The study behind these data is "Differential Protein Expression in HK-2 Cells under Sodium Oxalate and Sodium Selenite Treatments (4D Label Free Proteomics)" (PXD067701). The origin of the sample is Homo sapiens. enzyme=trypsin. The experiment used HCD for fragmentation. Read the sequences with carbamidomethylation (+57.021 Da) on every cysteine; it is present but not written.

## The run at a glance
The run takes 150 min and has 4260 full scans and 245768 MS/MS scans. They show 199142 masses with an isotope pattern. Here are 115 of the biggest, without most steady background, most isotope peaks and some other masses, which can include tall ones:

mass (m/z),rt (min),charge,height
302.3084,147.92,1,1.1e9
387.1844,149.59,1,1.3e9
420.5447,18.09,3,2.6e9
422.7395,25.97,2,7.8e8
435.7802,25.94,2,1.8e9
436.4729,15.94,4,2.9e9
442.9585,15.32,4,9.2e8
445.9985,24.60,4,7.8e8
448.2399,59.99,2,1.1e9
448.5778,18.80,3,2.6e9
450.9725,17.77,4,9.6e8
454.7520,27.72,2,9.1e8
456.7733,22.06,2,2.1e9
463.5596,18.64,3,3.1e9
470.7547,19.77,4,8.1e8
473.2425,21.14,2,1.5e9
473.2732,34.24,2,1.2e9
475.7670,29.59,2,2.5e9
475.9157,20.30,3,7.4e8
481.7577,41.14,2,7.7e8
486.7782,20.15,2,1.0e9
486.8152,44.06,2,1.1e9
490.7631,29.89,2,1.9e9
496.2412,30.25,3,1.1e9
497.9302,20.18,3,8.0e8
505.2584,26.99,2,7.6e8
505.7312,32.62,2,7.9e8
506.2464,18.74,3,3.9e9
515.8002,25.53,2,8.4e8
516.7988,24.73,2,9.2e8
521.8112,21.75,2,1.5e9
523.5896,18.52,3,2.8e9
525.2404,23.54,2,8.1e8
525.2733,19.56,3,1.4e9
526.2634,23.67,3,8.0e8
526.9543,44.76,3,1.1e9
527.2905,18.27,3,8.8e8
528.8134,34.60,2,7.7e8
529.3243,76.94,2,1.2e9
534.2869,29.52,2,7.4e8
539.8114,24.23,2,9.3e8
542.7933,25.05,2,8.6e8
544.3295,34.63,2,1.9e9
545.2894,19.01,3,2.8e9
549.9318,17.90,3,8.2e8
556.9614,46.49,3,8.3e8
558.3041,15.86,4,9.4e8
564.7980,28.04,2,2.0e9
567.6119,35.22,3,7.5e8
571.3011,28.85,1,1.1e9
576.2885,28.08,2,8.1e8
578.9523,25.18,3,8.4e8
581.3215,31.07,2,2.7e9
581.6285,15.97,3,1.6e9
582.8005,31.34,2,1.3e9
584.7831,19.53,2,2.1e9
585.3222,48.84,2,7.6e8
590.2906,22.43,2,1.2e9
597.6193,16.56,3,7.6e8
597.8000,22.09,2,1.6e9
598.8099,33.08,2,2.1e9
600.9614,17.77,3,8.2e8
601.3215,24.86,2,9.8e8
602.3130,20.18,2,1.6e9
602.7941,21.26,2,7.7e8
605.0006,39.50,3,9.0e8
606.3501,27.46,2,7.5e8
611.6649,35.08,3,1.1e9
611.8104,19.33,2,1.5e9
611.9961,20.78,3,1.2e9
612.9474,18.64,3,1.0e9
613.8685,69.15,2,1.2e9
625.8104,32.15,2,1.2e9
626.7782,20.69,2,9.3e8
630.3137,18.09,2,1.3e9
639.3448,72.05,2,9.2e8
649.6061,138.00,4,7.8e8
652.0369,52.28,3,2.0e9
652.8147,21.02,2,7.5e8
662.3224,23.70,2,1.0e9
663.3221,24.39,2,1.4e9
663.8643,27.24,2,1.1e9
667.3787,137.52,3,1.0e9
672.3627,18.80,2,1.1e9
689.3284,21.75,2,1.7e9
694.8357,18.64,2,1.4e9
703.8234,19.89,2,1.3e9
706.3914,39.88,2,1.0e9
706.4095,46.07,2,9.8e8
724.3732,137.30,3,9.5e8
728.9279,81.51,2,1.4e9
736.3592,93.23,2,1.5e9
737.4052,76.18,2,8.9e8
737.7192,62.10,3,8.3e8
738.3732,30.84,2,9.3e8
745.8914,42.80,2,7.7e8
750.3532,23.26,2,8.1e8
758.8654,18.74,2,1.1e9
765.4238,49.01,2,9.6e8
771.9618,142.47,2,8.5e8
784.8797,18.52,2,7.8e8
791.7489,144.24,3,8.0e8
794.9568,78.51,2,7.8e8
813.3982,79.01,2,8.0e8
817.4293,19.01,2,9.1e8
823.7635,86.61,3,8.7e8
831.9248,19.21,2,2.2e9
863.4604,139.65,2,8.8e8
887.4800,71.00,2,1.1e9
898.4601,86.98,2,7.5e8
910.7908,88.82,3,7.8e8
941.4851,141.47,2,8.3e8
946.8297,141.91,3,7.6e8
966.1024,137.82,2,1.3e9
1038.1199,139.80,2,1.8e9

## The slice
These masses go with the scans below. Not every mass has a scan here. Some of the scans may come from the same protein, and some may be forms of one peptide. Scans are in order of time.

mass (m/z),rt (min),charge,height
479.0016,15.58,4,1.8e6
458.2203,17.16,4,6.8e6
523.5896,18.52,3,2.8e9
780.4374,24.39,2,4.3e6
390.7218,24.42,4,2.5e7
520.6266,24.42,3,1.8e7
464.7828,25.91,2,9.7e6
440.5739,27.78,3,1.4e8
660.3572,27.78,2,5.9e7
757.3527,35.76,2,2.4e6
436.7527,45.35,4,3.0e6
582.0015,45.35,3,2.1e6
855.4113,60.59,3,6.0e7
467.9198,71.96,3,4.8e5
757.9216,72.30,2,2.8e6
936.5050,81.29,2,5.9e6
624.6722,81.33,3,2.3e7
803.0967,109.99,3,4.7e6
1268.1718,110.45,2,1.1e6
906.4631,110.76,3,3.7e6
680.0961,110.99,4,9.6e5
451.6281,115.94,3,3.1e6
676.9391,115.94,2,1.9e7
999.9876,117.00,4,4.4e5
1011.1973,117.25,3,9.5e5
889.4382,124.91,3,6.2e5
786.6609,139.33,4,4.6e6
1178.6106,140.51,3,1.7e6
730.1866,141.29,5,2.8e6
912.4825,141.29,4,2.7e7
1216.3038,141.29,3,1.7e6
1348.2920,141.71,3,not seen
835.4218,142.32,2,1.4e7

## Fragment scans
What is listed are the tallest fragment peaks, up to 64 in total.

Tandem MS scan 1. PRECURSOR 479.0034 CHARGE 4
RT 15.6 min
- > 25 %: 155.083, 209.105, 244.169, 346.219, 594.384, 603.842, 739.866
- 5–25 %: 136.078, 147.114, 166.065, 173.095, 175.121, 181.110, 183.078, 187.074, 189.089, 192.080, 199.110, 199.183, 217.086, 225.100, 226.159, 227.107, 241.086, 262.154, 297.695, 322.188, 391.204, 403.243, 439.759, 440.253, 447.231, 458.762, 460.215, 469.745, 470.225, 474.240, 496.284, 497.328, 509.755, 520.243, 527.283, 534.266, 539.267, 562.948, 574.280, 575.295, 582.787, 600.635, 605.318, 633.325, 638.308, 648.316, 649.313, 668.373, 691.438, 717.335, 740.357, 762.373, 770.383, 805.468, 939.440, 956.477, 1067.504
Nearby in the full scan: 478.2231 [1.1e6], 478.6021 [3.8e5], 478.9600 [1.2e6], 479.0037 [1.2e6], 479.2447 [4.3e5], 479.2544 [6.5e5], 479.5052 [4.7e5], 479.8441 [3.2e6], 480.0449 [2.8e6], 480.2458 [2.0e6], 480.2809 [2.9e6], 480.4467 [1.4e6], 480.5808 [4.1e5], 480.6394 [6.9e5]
Best candidate: ILAHSIEHNQHIEESR [probable, 90%]
From: Protein Smaug homolog 1 (SAMD4A, Q9UPU9)
Fragment matches:
- y1, 175.12
- a2, 199.18
- y2, 262.15
- y3, 391.20
- y4, 520.24
- y13(3+), 539.27
- y14(3+), 562.95
- y15(3+), 600.64
- y5, 633.33
- y12(2+), 739.87
- y6, 770.38

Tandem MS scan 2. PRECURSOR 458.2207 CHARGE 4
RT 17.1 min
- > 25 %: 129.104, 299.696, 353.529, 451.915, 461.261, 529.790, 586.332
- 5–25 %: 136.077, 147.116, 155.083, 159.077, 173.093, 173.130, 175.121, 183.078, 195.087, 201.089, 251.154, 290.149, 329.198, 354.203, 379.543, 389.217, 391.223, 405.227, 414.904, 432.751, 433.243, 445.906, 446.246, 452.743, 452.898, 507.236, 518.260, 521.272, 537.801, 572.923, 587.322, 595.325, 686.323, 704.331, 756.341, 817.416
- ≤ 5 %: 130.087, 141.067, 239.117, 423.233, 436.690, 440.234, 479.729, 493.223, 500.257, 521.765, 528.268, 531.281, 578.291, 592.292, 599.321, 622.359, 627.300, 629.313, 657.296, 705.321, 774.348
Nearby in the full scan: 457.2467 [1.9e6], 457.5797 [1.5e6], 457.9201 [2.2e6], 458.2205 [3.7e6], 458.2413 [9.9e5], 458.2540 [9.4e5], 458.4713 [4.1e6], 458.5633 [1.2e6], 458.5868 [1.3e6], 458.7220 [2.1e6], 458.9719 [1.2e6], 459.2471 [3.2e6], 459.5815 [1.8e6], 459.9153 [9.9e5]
Best candidate: LKECEDTHLGEEVDR [probable, 90%]
From: Nardilysin (NRDC, O43847)
Fragment matches:
- y1, 175.12
- y2, 290.15
- b3-NH3, 354.20
- y3, 389.22
- y4-H2O, 500.26
- b8(2+), 507.24
- y4, 518.26
- y9(2+), 528.27
- y14(3+), 572.92
- b10(2+), 592.29
- y6-H2O, 686.32
- y6, 704.33
- y7, 817.42

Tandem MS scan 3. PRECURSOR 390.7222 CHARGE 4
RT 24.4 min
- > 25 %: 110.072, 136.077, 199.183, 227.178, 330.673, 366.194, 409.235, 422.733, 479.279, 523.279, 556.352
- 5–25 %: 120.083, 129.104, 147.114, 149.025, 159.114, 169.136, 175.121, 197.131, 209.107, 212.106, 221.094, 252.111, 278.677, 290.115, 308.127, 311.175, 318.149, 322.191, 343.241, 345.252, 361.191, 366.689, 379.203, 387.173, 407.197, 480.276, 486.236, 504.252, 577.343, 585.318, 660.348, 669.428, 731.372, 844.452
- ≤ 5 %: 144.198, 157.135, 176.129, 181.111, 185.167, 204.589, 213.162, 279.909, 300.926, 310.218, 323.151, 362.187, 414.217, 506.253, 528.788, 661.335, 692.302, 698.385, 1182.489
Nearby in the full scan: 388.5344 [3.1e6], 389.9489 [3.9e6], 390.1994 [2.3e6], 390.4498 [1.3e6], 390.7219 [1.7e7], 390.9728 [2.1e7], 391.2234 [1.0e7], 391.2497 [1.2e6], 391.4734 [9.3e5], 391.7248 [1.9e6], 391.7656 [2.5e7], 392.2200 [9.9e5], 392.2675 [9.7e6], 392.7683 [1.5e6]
Best candidate: YGSVPVLLAHNPHR [confident, 99%]
From: Neutral alpha-glucosidase AB (GANAB, Q14697)
Fragment matches:
- H immonium, 110.07
- Y immonium, 136.08
- internal-VP-CO, 169.14
- y1, 175.12
- internal-AH-CO, 181.11
- internal-VL-CO, 185.17
- internal-VP, 197.13
- internal-LL-CO, 199.18
- internal-AH, 209.11
- internal-NP, 212.11
- internal-VL, 213.16
- b2, 221.09
- internal-LL, 227.18
- internal-HN, 252.11
- b3-H2O, 290.12
- b3, 308.13
- internal-LAH, 322.19
- internal-AHN, 323.15
- y5(2+), 330.67
- y6(2+), 366.19
- a4, 379.20
- b4, 407.20
- y3, 409.24
- y7-NH3(2+), 414.22
- y7(2+), 422.73
- y8(2+), 479.28
- b5-H2O, 486.24
- b5, 504.25
- y4-NH3, 506.25
- y4, 523.28
- y10(2+), 577.34
- y5, 660.35
- b7-H2O, 698.39
- y6, 731.37
- y7, 844.45

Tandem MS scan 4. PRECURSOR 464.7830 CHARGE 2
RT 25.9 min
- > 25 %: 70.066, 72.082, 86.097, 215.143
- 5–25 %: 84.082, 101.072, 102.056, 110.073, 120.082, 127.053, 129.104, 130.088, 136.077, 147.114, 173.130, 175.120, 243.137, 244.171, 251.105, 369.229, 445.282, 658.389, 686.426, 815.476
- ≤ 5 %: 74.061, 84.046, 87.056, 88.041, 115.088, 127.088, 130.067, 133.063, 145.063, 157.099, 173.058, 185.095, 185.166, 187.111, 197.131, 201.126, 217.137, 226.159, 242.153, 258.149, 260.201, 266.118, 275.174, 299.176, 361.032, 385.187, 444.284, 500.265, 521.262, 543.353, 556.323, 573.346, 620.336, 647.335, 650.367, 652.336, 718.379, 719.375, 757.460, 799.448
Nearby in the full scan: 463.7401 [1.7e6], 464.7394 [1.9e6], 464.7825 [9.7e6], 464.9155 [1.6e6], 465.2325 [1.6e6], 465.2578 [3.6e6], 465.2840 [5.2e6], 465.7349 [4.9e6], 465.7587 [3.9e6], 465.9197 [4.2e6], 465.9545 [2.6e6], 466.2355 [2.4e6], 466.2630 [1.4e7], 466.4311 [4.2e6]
Best candidate: LELQGLQK [confident, 99%]
From: Neutral alpha-glucosidase AB (GANAB, Q14697)
Fragment matches:
- E-H2O immonium, 84.05
- K-NH3 immonium, 84.08
- L/I immonium, 86.10
- Q immonium, 101.07
- E immonium, 102.06
- y1-H2O, 129.10
- y1-NH3, 130.09
- y1, 147.11
- a2, 215.14
- b2, 243.14
- y2-NH3, 258.15
- y2, 275.17
- internal-LQG, 299.18
- y4, 445.28
- y5, 573.35
- y6, 686.43
- y7, 815.48

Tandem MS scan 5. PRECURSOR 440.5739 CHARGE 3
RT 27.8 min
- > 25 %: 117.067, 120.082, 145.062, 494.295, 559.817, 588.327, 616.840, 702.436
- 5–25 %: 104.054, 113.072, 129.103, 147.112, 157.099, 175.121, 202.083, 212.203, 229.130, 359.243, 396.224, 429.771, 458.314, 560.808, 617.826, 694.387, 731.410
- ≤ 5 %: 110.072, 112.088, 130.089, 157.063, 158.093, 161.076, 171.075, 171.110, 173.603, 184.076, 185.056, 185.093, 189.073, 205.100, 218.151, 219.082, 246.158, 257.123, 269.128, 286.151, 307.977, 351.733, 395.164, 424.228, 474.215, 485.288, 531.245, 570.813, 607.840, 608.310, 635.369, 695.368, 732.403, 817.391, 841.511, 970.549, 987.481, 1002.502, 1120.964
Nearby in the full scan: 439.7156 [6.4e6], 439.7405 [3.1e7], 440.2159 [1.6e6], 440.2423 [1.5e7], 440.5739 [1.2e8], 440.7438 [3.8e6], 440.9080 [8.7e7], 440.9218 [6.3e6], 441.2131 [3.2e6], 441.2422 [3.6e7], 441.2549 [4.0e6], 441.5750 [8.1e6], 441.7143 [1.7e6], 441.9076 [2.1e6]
Best candidate: SGGMERPFVLAR [confident, 99%]
From: Neutral alpha-glucosidase AB (GANAB, Q14697)
Fragment matches:
- M immonium, 104.05
- R-NH3 immonium, 112.09
- a2, 117.07
- F immonium, 120.08
- b2, 145.06
- y1-NH3, 158.09
- internal-GM-CO, 161.08
- y1, 175.12
- b3-H2O, 184.08
- internal-GM, 189.07
- b3, 202.08
- y2-NH3, 229.13
- y2, 246.16
- y3, 359.24
- y7(2+), 429.77
- y4, 458.31
- internal-GMER, 474.22
- y8-H2O(2+), 485.29
- y8(2+), 494.30
- y9(2+), 559.82
- y10(2+), 588.33
- y11-H2O(2+), 607.84
- y11(2+), 616.84
- y6, 702.44
- y7-NH3, 841.51
- y8-NH3, 970.55

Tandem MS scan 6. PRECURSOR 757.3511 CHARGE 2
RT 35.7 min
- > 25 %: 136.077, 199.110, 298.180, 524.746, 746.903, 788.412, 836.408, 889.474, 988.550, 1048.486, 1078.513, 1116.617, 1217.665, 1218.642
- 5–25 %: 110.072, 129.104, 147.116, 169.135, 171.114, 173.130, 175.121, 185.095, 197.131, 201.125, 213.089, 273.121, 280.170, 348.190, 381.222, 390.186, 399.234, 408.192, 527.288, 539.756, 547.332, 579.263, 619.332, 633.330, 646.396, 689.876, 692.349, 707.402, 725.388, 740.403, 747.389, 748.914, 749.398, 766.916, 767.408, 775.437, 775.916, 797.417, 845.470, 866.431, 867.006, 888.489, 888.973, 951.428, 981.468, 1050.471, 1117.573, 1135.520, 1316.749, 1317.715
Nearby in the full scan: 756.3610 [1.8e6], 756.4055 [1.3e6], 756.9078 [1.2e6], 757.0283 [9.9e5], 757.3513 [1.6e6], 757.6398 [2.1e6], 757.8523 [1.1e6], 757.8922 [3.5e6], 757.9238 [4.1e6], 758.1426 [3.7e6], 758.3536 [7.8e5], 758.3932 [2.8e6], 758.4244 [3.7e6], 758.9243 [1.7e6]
Best candidate: GSAGYPDFTNPTMR [likely, 75%]
From: Neutral alpha-glucosidase AB (GANAB, Q14697), if the peptide is right
Fragment matches:
- Y immonium, 136.08
- y1, 175.12
- b4, 273.12
- y3-NH3, 390.19
- y9(2+), 539.76
- y7, 866.43
- y8, 981.47
- y9, 1078.51

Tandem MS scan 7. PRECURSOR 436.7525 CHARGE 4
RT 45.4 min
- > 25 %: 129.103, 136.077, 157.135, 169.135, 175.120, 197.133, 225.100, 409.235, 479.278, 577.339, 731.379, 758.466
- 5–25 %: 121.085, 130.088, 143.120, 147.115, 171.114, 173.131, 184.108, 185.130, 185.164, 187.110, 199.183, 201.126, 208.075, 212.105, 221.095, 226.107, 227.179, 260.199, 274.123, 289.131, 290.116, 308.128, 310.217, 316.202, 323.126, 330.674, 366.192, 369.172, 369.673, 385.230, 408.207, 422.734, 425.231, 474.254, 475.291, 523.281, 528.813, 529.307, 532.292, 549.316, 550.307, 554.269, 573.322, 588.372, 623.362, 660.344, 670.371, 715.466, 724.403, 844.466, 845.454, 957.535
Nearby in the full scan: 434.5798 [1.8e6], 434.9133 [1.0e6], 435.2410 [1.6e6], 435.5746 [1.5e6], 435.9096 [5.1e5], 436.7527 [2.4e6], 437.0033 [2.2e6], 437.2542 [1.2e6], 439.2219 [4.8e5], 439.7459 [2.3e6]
Relative to scan 3, the neutral mass is about 184.12 Da heavier. Shared peaks include scan 3's y5, y5(2+), y6, y6(2+), y7, y7(2+), y8(2+) and y10(2+).
Best candidate: ALYGSVPVLLAHNPHR [confident, 99%]
From: Neutral alpha-glucosidase AB (GANAB, Q14697)
Fragment matches:
- Y immonium, 136.08
- a2, 157.14
- y1, 175.12
- internal-NP-CO, 184.11
- b2, 185.13
- internal-SV, 187.11
- internal-LL-CO, 199.18
- internal-NP, 212.11
- internal-YG, 221.10
- internal-LL, 227.18
- internal-YGS-H2O, 290.12
- internal-YGS, 308.13
- internal-PVL, 310.22
- y5(2+), 330.67
- y6(2+), 366.19
- y10(3+), 385.23
- y3, 409.24
- y7(2+), 422.73
- y8(2+), 479.28
- y4, 523.28
- y9(2+), 528.81
- y10(2+), 577.34
- y5, 660.34
- b7-H2O, 670.37
- y6, 731.38
- y7, 844.47
- y8, 957.54

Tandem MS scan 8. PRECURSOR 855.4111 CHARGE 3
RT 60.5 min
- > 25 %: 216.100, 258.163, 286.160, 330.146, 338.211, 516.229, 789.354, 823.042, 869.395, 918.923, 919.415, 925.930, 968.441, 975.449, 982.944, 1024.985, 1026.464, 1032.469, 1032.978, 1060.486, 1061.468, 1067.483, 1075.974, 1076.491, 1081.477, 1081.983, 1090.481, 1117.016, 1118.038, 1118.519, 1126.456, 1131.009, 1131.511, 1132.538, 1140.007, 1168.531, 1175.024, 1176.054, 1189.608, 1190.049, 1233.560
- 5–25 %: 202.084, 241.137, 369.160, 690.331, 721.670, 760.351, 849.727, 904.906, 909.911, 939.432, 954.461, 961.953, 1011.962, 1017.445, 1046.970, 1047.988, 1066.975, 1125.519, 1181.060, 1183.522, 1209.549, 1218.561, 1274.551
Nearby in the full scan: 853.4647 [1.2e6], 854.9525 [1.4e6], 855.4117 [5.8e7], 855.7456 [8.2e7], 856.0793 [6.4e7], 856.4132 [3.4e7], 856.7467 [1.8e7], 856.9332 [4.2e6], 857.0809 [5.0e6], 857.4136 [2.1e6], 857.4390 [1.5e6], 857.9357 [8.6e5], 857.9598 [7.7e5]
Best candidate: LNGWQNSRDSGICINASNWQDK selected as M+1 [likely, 70%]
From: Protein Smaug homolog 1 (SAMD4A, Q9UPU9), if the peptide is right
Fragment matches:
- y5, 690.33
- y19(3+), 760.35
- y16(2+), 925.93
- b8-NH3, 939.43
- y17(2+), 982.94
- y18(2+), 1046.97
- y19-H2O(2+), 1131.01
- y19-NH3(2+), 1131.51
- y19(2+), 1140.01
- y20(2+), 1168.53

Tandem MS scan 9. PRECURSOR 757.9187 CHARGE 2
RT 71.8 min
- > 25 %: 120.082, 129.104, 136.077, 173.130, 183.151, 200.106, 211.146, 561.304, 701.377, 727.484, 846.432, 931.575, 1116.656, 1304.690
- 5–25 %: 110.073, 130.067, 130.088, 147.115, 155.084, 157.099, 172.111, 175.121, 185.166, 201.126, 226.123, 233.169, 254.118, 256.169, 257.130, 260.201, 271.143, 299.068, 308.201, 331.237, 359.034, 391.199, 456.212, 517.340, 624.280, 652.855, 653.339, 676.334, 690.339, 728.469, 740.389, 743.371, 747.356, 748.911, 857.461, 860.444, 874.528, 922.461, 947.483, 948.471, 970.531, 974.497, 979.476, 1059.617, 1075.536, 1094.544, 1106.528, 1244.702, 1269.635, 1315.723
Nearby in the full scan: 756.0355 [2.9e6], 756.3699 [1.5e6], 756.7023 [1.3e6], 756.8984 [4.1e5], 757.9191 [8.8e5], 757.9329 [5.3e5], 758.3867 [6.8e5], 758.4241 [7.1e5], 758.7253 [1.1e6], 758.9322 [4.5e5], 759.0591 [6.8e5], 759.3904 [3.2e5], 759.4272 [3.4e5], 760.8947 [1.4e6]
Best candidate: LPPLFSLGYHQSR [confident, 99%]
From: Neutral alpha-glucosidase AB (GANAB, Q14697)
Fragment matches:
- H immonium, 110.07
- F immonium, 120.08
- Y immonium, 136.08
- internal-SL-CO, 173.13
- y1, 175.12
- a2, 183.15
- internal-SL, 201.13
- b2, 211.15
- b3, 308.20
- y11(2+), 652.86
- y5, 690.34
- y12(2+), 701.38
- y6, 747.36
- precursor-H2O(2+), 748.91
- y7, 860.44
- y8, 947.48
- y9, 1094.54
- y11, 1304.69

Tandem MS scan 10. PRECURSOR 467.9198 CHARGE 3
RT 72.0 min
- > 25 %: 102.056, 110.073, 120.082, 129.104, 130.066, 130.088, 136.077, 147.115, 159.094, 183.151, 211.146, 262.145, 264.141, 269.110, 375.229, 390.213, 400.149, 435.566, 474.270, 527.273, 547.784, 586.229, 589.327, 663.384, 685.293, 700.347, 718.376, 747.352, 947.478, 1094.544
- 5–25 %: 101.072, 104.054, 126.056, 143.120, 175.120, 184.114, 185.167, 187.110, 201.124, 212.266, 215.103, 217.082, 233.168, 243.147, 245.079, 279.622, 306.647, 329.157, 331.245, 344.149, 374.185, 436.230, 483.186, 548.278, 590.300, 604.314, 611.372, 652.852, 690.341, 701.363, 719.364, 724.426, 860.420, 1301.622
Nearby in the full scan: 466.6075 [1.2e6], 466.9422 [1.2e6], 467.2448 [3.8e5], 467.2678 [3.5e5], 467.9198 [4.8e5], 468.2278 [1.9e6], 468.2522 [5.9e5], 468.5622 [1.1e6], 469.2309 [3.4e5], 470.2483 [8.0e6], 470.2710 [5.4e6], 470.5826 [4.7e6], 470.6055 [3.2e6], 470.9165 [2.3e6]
Relative to scan 9, this peptide measures about 113.09 Da lighter. Recurring here: that scan's y1, y5, y6, y8, y9 and y11(2+).
Best candidate: PPLFSLGYHQSR [confident, 99%]
From: Neutral alpha-glucosidase AB (GANAB, Q14697)
Fragment matches:
- Q immonium, 101.07
- H immonium, 110.07
- F immonium, 120.08
- Y immonium, 136.08
- y1, 175.12
- y4(2+), 264.14
- y6(2+), 374.19
- y3, 390.21
- y11(3+), 435.57
- y4, 527.27
- y9(2+), 547.78
- y10(2+), 604.31
- y11(2+), 652.85
- y5, 690.34
- y6, 747.35
- y8, 947.48
- y9, 1094.54

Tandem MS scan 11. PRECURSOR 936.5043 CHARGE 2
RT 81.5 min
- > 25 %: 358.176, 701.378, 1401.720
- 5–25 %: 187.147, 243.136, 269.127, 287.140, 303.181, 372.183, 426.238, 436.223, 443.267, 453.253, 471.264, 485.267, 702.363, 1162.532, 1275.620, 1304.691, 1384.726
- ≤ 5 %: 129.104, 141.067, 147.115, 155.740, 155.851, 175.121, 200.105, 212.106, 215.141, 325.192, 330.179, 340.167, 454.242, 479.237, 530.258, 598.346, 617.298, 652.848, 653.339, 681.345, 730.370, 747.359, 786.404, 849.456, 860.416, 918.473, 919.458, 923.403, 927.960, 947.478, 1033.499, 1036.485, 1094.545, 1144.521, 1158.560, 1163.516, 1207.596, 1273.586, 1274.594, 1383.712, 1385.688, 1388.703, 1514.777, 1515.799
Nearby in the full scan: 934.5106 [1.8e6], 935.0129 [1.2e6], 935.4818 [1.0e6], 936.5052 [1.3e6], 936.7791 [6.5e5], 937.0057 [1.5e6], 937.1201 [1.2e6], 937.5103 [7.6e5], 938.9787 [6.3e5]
Relative to scan 9, the neutral mass is about 357.17 Da heavier. Recurring here: scan 9's y1, y6, y8, y9, y11, y11(2+) and y12(2+).
Best candidate: GTQALPPLFSLGYHQSR [confident, 99%]
From: Neutral alpha-glucosidase AB (GANAB, Q14697)
Fragment matches:
- b2-H2O, 141.07
- y1, 175.12
- internal-QA, 200.11
- b3-H2O, 269.13
- b3, 287.14
- a4, 330.18
- b4-H2O, 340.17
- b4, 358.18
- a5, 443.27
- b5-H2O, 453.25
- b5-NH3, 454.24
- b5, 471.26
- y11(2+), 652.85
- y12(2+), 701.38
- y6, 747.36
- b16(2+), 849.46
- y8, 947.48
- y9, 1094.55
- y11, 1304.69
- y12-H2O, 1383.71
- y12-NH3, 1384.73
- y12, 1401.72

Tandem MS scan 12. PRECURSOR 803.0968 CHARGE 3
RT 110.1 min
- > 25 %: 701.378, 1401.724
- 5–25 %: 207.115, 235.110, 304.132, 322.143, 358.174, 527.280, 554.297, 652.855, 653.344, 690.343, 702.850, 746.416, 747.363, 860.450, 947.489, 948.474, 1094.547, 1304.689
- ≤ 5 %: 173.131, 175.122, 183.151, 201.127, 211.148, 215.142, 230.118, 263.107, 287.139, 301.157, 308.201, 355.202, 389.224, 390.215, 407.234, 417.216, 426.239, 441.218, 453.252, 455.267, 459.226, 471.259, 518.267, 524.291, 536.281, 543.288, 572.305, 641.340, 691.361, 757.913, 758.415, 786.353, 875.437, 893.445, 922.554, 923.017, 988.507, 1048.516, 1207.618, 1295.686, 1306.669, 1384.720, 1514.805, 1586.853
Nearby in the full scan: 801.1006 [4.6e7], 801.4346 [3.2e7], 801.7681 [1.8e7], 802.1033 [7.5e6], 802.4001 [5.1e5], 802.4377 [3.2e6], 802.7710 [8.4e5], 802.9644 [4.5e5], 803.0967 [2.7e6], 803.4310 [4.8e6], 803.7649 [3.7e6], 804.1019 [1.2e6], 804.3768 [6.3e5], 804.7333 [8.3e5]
Relative to scan 11, the neutral mass is about 535.27 Da heavier. The peaks in common include scan 11's y1, y6, y8, y9, y11, y11(2+), y12 and y12(2+). Shifted by that mass: that scan's b4 to 893.45 (b9 here).
Best candidate: YASLTGTQALPPLFSLGYHQSR [confident, 99%]
From: Neutral alpha-glucosidase AB (GANAB, Q14697)
Fragment matches:
- internal-SL-CO, 173.13
- y1, 175.12
- internal-LP-CO, 183.15
- internal-SL, 201.13
- a2, 207.12
- internal-LP, 211.15
- internal-LT, 215.14
- internal-TQ, 230.12
- b2, 235.11
- internal-GTQ, 287.14
- b3-H2O, 304.13
- internal-LPP, 308.20
- b3, 322.14
- internal-GTQA, 358.17
- y3, 390.22
- b4-H2O, 417.22
- internal-PPLF, 455.27
- b5-H2O, 518.27
- y4, 527.28
- b5, 536.28
- y11(2+), 652.86
- y5, 690.34
- y12(2+), 701.38
- y6, 747.36
- y13(2+), 757.91
- y13(2+)+i, 758.42
- y7, 860.45
- b9-H2O, 875.44
- b9, 893.45
- y8, 947.49
- b10-H2O, 988.51
- y9, 1094.55
- y10, 1207.62
- b13-H2O, 1295.69
- y11, 1304.69
- y12-NH3, 1384.72
- y12, 1401.72
- y13, 1514.81

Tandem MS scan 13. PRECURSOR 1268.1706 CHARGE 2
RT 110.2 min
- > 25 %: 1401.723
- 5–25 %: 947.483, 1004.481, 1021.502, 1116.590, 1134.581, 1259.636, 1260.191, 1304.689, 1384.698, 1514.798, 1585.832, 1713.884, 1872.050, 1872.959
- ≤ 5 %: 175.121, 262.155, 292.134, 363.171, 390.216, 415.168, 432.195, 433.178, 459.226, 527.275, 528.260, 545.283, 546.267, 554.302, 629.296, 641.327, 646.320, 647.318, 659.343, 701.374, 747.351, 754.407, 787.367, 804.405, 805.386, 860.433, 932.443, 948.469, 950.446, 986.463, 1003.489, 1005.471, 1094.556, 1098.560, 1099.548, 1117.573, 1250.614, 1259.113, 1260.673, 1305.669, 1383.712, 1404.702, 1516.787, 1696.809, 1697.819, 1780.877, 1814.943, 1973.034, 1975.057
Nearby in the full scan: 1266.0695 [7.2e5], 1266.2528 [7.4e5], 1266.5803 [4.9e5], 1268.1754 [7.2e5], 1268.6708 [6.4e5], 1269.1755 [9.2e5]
Against scan 12, this peptide measures about 128.06 Da heavier. The peaks in common include that scan's y6, y7, y8, y9, y11, y12, y12(2+) and y13. Shifted by that mass: scan 12's b2 to 363.17 (b3 here), b9 to 1021.50 (b10 here).
Best candidate: QYASLTGTQALPPLFSLGYHQSR [confident, 99%]
From: Neutral alpha-glucosidase AB (GANAB, Q14697)
Fragment matches:
- y1, 175.12
- y2, 262.16
- b2, 292.13
- b3, 363.17
- y3, 390.22
- b4-H2O, 432.20
- b4-NH3, 433.18
- y4, 527.28
- b5-H2O, 545.28
- b5-NH3, 546.27
- b6-H2O, 646.32
- b6-NH3, 647.32
- y12(2+), 701.37
- y6, 747.35
- b8-H2O, 804.41
- b8-NH3, 805.39
- y7, 860.43
- b9-H2O, 932.44
- y8, 947.48
- b9, 950.45
- b10-H2O, 1003.49
- b10-NH3, 1004.48
- b10, 1021.50
- y9, 1094.56
- b11-H2O, 1116.59
- b11-NH3, 1117.57
- b11, 1134.58
- precursor-NH3(2+), 1259.64
- y11, 1304.69
- y12-H2O, 1383.71
- y12-NH3, 1384.70
- y12, 1401.72
- y13, 1514.80
- y14, 1585.83
- y15, 1713.88
- y16, 1814.94
- y18, 1973.03

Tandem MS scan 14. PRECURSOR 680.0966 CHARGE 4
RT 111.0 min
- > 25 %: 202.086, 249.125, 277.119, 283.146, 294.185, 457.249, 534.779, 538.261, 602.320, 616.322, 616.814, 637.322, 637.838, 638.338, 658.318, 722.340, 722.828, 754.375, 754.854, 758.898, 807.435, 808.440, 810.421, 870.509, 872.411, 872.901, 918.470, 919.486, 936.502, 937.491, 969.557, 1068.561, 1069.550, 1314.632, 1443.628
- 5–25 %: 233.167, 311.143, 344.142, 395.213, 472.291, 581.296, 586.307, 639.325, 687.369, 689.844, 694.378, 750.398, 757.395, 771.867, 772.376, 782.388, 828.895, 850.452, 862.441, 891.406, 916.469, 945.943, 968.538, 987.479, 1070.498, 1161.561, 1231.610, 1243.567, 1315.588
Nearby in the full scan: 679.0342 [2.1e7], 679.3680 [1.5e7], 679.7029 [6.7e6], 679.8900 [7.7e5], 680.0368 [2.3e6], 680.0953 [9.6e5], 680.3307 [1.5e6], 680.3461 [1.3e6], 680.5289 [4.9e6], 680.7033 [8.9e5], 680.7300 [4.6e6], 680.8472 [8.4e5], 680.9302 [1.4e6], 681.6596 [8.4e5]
Best candidate: WKPMDVEDSLELLSSHYTNPTVR [probable, 90%]
From: Phosphatidylinositol 3-kinase catalytic subunit type 3 (PIK3C3, Q8NEB9)
Fragment matches:
- b3-NH3, 395.21
- y4, 472.29
- y10(2+), 581.30
- y11(2+), 637.84
- b5, 658.32
- y6, 687.37
- y12(2+), 694.38
- b12(2+), 722.34
- y13-NH3(2+), 750.40
- y13(2+), 758.90
- y7, 850.45
- y16(2+), 916.47
- y10, 1161.56

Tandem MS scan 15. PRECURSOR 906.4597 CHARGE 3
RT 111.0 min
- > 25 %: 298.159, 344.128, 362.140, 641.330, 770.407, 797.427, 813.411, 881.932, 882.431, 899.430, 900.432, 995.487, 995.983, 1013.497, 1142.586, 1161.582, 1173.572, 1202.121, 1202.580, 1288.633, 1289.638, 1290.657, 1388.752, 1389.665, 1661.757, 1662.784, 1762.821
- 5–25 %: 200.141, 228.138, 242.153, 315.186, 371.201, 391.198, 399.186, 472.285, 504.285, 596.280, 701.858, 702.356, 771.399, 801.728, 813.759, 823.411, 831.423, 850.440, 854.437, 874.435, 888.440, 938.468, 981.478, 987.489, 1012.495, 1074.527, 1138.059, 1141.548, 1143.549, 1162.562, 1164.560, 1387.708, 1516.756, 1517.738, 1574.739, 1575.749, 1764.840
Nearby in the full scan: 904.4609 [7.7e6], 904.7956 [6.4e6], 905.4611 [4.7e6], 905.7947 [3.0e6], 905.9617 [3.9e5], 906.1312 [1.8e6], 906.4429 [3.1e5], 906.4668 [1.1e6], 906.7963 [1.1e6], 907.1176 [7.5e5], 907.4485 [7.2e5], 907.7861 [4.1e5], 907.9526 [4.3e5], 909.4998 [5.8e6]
Same neutral mass as scan 14, at another charge and at about the same time. The peaks in common include scan 14's y4, y7 and y10.
Best candidate: WKPMDVEDSLELLSSHYTNPTVR [probable, 90%]
From: Phosphatidylinositol 3-kinase catalytic subunit type 3 (PIK3C3, Q8NEB9)
Fragment matches:
- y4-NH3(2+), 228.14
- b2-NH3, 298.16
- b2, 315.19
- internal-PMD, 344.13
- y4, 472.29
- b14-H2O(2+), 813.41
- y7, 850.44
- precursor-H2O(3+), 900.43
- y8, 987.49
- y9, 1074.53
- y10-H2O, 1143.55
- y10, 1161.58
- y12, 1387.71
- y13, 1516.76

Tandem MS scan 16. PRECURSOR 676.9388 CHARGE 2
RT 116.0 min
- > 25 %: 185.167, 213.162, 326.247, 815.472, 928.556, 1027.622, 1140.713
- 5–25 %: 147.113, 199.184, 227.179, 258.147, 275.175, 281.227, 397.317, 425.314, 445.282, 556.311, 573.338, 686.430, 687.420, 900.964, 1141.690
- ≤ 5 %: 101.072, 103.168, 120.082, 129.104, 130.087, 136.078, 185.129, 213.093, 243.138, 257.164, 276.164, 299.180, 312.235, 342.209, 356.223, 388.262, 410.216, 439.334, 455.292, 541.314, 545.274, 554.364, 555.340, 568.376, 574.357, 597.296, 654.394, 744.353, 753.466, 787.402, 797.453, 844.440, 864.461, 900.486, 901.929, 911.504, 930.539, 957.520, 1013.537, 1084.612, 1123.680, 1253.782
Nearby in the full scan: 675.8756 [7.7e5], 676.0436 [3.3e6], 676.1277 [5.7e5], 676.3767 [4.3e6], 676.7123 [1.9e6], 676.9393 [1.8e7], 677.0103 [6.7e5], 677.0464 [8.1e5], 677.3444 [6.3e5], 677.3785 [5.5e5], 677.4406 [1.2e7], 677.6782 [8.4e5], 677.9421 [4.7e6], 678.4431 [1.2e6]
Relative to scan 4, this peptide measures about 424.31 Da heavier. The peaks in common include scan 4's y1, y2, y4, y5, y6 and y7.
Best candidate: VLLVLELQGLQK [confident, 99%]
From: Neutral alpha-glucosidase AB (GANAB, Q14697)
Fragment matches:
- Q immonium, 101.07
- y1-H2O, 129.10
- y1-NH3, 130.09
- y1, 147.11
- a2, 185.17
- b2, 213.16
- internal-LE, 243.14
- y2-H2O, 257.16
- y2-NH3, 258.15
- y2, 275.18
- b3, 326.25
- internal-VLE, 342.21
- internal-LEL, 356.22
- y3, 388.26
- b4, 425.31
- internal-LLVL, 439.33
- y4, 445.28
- internal-LVLE, 455.29
- y5-NH3, 556.31
- y5, 573.34
- y6, 686.43
- y7-H2O, 797.45
- y7, 815.47
- y8, 928.56
- y9, 1027.62
- y10-NH3, 1123.68
- y10, 1140.71
- y11, 1253.78
Apparently also in the isolation window: IISSDRDLLAVVFYGTEK (3+, m/z 676.04): b2 227.18, y5 597.30, b7 787.40, b8 900.49, y9 1013.54, b10 1084.61

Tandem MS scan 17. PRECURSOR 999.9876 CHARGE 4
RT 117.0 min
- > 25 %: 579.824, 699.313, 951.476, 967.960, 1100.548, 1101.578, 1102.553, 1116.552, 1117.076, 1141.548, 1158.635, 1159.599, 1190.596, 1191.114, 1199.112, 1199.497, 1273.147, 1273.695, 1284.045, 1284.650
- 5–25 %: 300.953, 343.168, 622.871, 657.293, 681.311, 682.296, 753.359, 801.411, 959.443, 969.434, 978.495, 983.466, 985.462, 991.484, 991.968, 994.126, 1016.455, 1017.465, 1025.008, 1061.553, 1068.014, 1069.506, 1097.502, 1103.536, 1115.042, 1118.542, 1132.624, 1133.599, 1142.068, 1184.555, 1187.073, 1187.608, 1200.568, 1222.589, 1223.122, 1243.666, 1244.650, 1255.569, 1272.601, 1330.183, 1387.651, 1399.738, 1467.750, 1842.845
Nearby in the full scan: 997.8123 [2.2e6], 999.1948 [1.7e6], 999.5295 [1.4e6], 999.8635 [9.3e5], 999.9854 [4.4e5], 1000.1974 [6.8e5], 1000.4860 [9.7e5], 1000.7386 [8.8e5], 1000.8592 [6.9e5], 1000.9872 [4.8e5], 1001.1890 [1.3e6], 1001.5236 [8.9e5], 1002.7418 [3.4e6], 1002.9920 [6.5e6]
Best candidate: THSDSK[Carbamyl]PYGPMSVGLDFSLPGMEHVYGIPEHADNLR [possible, 40%]
From: Neutral alpha-glucosidase AB (GANAB, Q14697), if the peptide is right
Fragment matches:
- b12-H2O(2+), 657.29
- b6-H2O, 681.31
- b6-NH3, 682.30
- b6, 699.31
- y8, 951.48
- b26(3+), 959.44
- y17(2+), 967.96
- b9, 1016.46
- b9+i, 1017.47
- y19(2+), 1068.01
- y20(2+), 1141.55
- y11, 1284.65

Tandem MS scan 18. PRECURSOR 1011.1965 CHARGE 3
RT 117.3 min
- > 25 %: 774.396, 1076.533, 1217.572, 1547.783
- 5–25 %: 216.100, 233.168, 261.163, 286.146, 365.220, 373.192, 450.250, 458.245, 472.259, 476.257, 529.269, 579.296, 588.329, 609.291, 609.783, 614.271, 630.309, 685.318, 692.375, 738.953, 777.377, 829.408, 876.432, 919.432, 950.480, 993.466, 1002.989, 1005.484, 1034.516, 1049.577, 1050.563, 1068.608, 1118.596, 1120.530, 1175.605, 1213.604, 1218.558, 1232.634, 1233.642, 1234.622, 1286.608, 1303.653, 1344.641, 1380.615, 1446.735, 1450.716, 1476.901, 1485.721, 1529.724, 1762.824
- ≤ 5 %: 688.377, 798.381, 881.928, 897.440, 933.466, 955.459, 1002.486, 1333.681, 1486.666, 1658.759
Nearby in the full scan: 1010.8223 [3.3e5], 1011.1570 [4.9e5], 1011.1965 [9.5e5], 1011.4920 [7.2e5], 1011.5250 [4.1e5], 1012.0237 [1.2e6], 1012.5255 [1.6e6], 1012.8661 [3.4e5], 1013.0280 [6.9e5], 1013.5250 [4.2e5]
Best candidate: KYPEAVYVVYTGDVNVN[Deamidated]GQQILEGAFR selected as M+1 [likely, 80%] / KYPEAVYVVYTGDVN[Deamidated]VNGQQILEGAFR selected as M+1 [unlikely, 10%]
From: GDP-Man:Man(3)GlcNAc(2)-PP-Dol alpha-1,2-mannosyltransferase (ALG11, Q2TAA5)
Fragment matches under the best match:
- b5-H2O(2+), 286.15
- y4, 450.25
- y5, 579.30
- b6, 688.38
- y6, 692.38
- b8-NH3, 933.47
- b8, 950.48
- b9, 1049.58
- y10, 1118.60
- y11, 1233.64
- y13, 1446.74
- b13, 1485.72

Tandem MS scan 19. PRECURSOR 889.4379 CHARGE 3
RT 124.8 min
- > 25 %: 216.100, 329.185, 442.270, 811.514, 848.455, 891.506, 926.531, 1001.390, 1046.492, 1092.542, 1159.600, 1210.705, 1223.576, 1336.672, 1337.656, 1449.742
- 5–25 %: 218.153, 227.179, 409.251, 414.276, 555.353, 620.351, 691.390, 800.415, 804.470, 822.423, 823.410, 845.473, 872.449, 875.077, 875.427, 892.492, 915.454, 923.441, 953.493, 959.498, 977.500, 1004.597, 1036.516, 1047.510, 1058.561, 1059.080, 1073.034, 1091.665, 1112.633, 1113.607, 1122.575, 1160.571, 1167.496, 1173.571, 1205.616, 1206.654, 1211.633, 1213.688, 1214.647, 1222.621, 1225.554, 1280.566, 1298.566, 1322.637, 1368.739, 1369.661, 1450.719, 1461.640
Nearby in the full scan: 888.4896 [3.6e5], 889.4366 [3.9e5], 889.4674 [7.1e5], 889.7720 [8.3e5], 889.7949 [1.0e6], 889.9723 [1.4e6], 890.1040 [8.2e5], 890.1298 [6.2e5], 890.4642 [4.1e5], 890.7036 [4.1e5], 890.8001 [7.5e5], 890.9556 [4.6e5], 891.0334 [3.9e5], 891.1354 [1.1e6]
Best candidate: AVDMTCHGEPSLYNSLSIAMQTLK [probable, 90%]
From: General transcription factor IIH subunit 2 (GTF2H2, Q13888)
Fragment matches:
- y5, 620.35
- y6, 691.39
- y7, 804.47
- y8, 891.51
- b9, 1001.39
- y9, 1004.60
- b12-H2O, 1280.57
- b12, 1298.57
- y12, 1368.74
- b13, 1461.64
Apparently also in the isolation window: SEVKPTASDMLYMTWDPALAQIAK (3+, m/z 889.46): y2 218.15, y8 811.51, b9 915.45, b10 1046.49, b12 1322.64

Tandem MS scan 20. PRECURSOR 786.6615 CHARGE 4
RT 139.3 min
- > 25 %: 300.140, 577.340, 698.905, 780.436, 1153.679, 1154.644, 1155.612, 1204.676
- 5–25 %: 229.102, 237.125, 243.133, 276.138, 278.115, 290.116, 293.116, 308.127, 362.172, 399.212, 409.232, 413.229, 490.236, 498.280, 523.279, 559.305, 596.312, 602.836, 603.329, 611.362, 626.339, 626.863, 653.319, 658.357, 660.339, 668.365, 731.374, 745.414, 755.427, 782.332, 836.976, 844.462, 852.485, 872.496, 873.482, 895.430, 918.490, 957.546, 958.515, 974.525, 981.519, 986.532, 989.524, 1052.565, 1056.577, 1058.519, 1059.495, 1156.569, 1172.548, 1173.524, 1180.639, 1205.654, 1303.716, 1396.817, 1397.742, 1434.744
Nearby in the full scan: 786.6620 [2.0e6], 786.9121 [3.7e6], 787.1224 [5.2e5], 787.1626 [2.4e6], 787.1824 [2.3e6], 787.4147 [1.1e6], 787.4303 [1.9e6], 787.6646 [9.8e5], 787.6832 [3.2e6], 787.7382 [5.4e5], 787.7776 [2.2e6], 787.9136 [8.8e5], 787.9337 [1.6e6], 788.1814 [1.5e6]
Compared with scan 7, the neutral mass is about 1399.64 Da heavier. The peaks in common include that scan's y3, y4, y5, y6, y7, y8 and y10(2+).
Best candidate: DVFQYELYNPMALYGSVPVLLAHNPHR [confident, 99%]
From: Neutral alpha-glucosidase AB (GANAB, Q14697)
Fragment matches:
- internal-PM, 229.10
- internal-FQ, 276.14
- internal-YN, 278.12
- internal-YGS-H2O, 290.12
- internal-YE, 293.12
- internal-PMA, 300.14
- internal-YGS, 308.13
- b3, 362.17
- y3, 409.23
- b4, 490.24
- y4, 523.28
- y10(2+), 577.34
- y11(2+), 626.86
- y5, 660.34
- y13(2+), 698.91
- y6, 731.37
- y14(2+), 780.44
- b6, 782.33
- y15(2+), 836.98
- y7, 844.46
- y16(2+), 872.50
- b7, 895.43
- y8, 957.55
- y18(2+), 986.53
- y10, 1153.68
- b9, 1172.55
- y13, 1396.82

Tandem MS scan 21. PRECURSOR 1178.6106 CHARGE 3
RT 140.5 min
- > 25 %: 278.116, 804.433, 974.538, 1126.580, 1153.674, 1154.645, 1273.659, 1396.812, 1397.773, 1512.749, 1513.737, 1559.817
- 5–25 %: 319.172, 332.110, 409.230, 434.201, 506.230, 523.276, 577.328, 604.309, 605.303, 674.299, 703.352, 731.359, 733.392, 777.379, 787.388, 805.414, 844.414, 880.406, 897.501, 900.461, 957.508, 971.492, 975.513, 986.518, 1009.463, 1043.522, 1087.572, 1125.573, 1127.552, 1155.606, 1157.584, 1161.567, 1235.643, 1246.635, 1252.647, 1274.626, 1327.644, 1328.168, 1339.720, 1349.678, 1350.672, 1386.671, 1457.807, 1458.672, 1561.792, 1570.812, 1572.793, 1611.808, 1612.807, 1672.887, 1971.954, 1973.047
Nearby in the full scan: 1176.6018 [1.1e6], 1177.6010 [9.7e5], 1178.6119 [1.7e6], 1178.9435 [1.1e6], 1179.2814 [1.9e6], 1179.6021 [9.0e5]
Against scan 20, the neutral mass is about 390.19 Da heavier. The peaks in common include that scan's y3, y4, y6, y10, y10(2+) and y18(2+).
Best candidate: YNLDVFQYELYNPMALYGSVPVLLAHNPHR [probable, 90%]
From: Neutral alpha-glucosidase AB (GANAB, Q14697)
Fragment matches:
- b2, 278.12
- y3, 409.23
- b4, 506.23
- y4, 523.28
- y10(2+), 577.33
- b5, 605.30
- y6, 731.36
- b7, 880.41
- y18(2+), 986.52
- y10, 1153.67
- y14, 1559.82
- b28(2+), 1611.81

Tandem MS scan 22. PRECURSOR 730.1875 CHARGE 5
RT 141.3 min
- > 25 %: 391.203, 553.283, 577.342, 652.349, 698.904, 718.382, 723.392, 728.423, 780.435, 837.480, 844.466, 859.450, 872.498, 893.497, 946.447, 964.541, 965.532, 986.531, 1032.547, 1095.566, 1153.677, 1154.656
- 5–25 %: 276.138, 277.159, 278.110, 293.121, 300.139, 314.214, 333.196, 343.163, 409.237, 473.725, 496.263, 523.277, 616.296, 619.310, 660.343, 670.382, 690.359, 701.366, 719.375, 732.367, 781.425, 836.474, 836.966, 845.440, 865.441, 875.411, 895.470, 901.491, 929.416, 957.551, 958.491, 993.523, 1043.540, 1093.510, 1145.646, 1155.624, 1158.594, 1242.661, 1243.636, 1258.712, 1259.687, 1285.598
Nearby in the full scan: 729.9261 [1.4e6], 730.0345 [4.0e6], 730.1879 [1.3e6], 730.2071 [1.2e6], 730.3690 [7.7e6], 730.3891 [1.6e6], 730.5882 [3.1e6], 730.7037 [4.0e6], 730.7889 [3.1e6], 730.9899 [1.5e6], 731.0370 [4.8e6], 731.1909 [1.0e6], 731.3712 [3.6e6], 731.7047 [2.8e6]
Relative to scan 21, this peptide measures about 113.09 Da heavier. Shared peaks include that scan's y3, y4, y10, y10(2+) and y18(2+). Moved by the same mass: scan 21's b2 to 391.20 (b3 here), b4 to 619.31 (b5 here), b5 to 718.38 (b6 here), y6 to 844.47 (y7 here).
Best candidate: LYNLDVFQYELYNPMALYGSVPVLLAHNPHR [confident, 99%]
From: Neutral alpha-glucosidase AB (GANAB, Q14697)
Fragment matches:
- b2, 277.16
- internal-NLD, 343.16
- b3, 391.20
- y3, 409.24
- y4, 523.28
- y10(2+), 577.34
- b5, 619.31
- y5, 660.34
- y12(2+), 670.38
- y13(2+), 698.90
- b6-NH3, 701.37
- b6, 718.38
- y14(2+), 780.44
- y15(2+), 836.97
- y7, 844.47
- y16(2+), 872.50
- y8, 957.55
- y18(2+), 986.53
- b8, 993.52
- y10, 1153.68

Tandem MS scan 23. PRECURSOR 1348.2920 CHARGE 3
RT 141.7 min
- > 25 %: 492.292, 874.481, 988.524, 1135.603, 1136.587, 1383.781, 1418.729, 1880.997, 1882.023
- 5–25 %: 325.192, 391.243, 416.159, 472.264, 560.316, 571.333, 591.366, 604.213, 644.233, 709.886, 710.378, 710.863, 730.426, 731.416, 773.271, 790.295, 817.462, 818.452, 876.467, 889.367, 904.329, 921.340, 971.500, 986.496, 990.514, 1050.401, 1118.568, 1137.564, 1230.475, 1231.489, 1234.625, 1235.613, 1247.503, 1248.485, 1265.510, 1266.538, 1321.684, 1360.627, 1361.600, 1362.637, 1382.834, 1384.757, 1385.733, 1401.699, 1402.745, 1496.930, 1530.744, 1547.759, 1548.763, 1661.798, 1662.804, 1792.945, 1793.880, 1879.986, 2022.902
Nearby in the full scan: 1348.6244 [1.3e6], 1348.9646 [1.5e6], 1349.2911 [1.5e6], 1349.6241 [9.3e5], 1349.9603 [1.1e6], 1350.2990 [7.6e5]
Best candidate: MFSYDNYEGSAPNLFVWNDMNEPSVFNGPEVTMLK [probable, 90%]
From: Neutral alpha-glucosidase AB (GANAB, Q14697)
Fragment matches:
- internal-PNL, 325.19
- y3, 391.24
- internal-WND, 416.16
- internal-PNLF, 472.26
- y4, 492.29
- internal-PNLFV, 571.33
- y5, 591.37
- b5, 644.23
- y13(2+), 709.89
- y7, 817.46
- y8, 874.48
- b7-NH3, 904.33
- b7, 921.34
- y9-NH3, 971.50
- y9, 988.52
- b8, 1050.40
- y10-NH3, 1118.57
- y10, 1135.60
- b11-H2O, 1247.50
- b11-NH3, 1248.49
- b11, 1265.51
- y12, 1321.68
- y13-NH3, 1401.70
- y13, 1418.73
- y14-NH3, 1530.74
- y14, 1547.76
- y14+i, 1548.76
- y15, 1661.80
- y15+i, 1662.80

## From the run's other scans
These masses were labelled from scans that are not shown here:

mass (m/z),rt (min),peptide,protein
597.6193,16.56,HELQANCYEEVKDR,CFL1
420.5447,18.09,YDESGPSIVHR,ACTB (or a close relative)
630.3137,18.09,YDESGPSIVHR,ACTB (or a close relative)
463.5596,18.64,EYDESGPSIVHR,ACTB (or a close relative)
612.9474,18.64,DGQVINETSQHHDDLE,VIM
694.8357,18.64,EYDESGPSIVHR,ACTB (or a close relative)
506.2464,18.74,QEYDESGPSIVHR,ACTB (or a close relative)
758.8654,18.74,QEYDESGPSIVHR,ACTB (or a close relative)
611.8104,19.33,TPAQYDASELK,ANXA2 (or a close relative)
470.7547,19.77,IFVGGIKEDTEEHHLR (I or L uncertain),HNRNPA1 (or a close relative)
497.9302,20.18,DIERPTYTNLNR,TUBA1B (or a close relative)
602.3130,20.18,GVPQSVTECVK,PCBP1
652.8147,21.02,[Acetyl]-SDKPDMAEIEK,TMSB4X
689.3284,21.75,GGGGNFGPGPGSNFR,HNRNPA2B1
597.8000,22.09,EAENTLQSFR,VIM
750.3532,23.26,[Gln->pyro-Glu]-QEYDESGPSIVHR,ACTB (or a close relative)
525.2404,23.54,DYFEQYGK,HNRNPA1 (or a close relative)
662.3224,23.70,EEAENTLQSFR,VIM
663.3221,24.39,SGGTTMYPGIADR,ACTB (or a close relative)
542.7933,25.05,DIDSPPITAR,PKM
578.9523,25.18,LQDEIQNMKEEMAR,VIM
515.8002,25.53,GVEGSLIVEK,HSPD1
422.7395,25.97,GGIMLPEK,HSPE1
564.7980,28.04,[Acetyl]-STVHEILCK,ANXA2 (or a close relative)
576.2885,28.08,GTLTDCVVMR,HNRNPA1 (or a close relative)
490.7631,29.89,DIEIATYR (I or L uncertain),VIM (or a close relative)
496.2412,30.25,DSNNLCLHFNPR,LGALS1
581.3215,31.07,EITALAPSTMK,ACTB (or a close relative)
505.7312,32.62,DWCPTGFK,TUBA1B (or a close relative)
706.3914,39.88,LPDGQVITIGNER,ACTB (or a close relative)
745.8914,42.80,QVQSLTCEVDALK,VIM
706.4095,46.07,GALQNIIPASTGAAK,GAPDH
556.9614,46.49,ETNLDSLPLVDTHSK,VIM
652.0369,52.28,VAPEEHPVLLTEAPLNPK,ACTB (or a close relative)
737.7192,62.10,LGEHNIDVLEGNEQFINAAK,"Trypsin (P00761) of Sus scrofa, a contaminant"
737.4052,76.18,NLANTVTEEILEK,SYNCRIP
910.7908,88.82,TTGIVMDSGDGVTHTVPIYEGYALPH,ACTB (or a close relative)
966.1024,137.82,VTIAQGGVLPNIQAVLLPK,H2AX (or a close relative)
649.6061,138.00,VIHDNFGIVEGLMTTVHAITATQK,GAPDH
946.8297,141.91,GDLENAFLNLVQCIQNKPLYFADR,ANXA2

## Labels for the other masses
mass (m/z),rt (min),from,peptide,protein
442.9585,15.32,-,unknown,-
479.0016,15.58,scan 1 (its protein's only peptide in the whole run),ILAHSIEHNQHIEESR,SAMD4A (rests on one peptide)
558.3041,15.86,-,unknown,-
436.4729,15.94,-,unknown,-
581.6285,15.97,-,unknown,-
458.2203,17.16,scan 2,LKECEDTHLGEEVDR,NRDC
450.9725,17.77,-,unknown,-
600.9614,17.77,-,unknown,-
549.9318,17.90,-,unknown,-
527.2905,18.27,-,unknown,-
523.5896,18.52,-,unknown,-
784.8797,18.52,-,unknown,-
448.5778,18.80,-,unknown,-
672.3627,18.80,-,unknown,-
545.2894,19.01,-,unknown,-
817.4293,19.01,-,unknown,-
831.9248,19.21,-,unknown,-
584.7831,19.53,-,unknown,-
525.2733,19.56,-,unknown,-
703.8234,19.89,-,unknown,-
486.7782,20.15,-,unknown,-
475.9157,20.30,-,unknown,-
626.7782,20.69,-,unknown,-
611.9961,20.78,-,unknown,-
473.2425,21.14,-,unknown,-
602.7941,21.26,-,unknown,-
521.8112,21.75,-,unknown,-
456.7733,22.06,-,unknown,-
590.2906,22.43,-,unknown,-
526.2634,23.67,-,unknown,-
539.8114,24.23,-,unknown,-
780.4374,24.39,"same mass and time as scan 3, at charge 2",YGSVPVLLAHNPHR,GANAB
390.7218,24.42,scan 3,YGSVPVLLAHNPHR,GANAB
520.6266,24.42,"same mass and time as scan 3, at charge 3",YGSVPVLLAHNPHR,GANAB
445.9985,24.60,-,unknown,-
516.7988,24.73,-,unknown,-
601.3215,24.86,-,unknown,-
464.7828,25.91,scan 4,LELQGLQK,GANAB
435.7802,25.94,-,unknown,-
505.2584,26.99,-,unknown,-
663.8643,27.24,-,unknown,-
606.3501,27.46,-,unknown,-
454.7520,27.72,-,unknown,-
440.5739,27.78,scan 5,SGGMERPFVLAR,GANAB
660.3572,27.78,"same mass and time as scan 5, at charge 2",SGGMERPFVLAR,GANAB
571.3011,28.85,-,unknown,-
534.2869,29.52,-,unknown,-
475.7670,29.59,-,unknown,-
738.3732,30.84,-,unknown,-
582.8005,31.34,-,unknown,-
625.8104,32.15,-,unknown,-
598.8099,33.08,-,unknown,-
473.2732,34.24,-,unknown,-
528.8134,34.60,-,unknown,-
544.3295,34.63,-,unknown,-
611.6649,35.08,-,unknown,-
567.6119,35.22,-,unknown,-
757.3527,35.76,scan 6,GSAGYPDFTNPTMR (uncertain),"GANAB, if the peptide is right"
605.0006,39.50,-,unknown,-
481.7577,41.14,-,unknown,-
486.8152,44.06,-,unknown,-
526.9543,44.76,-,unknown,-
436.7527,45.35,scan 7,ALYGSVPVLLAHNPHR,GANAB
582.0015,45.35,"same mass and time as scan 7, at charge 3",ALYGSVPVLLAHNPHR,GANAB
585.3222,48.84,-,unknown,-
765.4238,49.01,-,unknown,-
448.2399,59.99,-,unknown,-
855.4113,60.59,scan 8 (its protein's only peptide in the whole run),LNGWQNSRDSGICINASNWQDK selected as M+1 (uncertain),"SAMD4A, if the peptide is right (rests on one peptide)"
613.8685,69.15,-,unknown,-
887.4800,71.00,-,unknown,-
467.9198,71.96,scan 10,PPLFSLGYHQSR,GANAB
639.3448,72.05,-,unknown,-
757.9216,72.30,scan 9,LPPLFSLGYHQSR,GANAB
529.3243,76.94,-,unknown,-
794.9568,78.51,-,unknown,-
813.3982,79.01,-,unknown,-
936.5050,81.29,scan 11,GTQALPPLFSLGYHQSR,GANAB
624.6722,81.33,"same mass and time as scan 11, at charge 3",GTQALPPLFSLGYHQSR,GANAB
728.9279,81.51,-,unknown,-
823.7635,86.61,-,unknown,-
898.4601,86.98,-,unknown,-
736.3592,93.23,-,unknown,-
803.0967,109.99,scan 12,YASLTGTQALPPLFSLGYHQSR,GANAB
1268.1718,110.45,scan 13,QYASLTGTQALPPLFSLGYHQSR,GANAB
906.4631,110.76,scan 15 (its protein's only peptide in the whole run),WKPMDVEDSLELLSSHYTNPTVR,PIK3C3 (rests on one peptide)
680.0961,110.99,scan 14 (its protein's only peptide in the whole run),WKPMDVEDSLELLSSHYTNPTVR,PIK3C3 (rests on one peptide)
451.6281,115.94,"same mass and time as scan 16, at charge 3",VLLVLELQGLQK,GANAB
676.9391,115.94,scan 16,VLLVLELQGLQK,GANAB
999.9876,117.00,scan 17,THSDSK[Carbamyl]PYGPMSVGLDFSLPGMEHVYGIPEHADNLR (only a guess),"GANAB, if the peptide is right"
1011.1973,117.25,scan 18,KYPEAVYVVYTGDVNVN[Deamidated]GQQILEGAFR selected as M+1 (uncertain),ALG11
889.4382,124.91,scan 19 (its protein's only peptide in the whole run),AVDMTCHGEPSLYNSLSIAMQTLK,GTF2H2 (rests on one peptide)
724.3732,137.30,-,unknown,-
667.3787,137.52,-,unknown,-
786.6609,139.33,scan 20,DVFQYELYNPMALYGSVPVLLAHNPHR,GANAB
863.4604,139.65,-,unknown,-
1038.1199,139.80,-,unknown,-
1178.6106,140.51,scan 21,YNLDVFQYELYNPMALYGSVPVLLAHNPHR,GANAB
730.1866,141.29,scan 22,LYNLDVFQYELYNPMALYGSVPVLLAHNPHR,GANAB
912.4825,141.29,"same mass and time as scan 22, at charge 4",LYNLDVFQYELYNPMALYGSVPVLLAHNPHR,GANAB
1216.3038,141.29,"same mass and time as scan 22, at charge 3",LYNLDVFQYELYNPMALYGSVPVLLAHNPHR,GANAB
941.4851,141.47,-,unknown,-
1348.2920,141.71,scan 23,MFSYDNYEGSAPNLFVWNDMNEPSVFNGPEVTMLK,GANAB
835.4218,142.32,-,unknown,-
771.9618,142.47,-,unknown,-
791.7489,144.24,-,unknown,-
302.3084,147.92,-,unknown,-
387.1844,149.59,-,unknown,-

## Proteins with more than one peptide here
- Scans 3, 4, 5, 7, 9, 10, 11, 12, 13, 16, 20, 21, 22 and 23: 14 peptides of Neutral alpha-glucosidase AB (GANAB, Q14697). These scans cover residues 85-96, 279-309, 378-400, 524-558 and 591-602 of its 944 residues. Scans 6 and 17 may belong here too.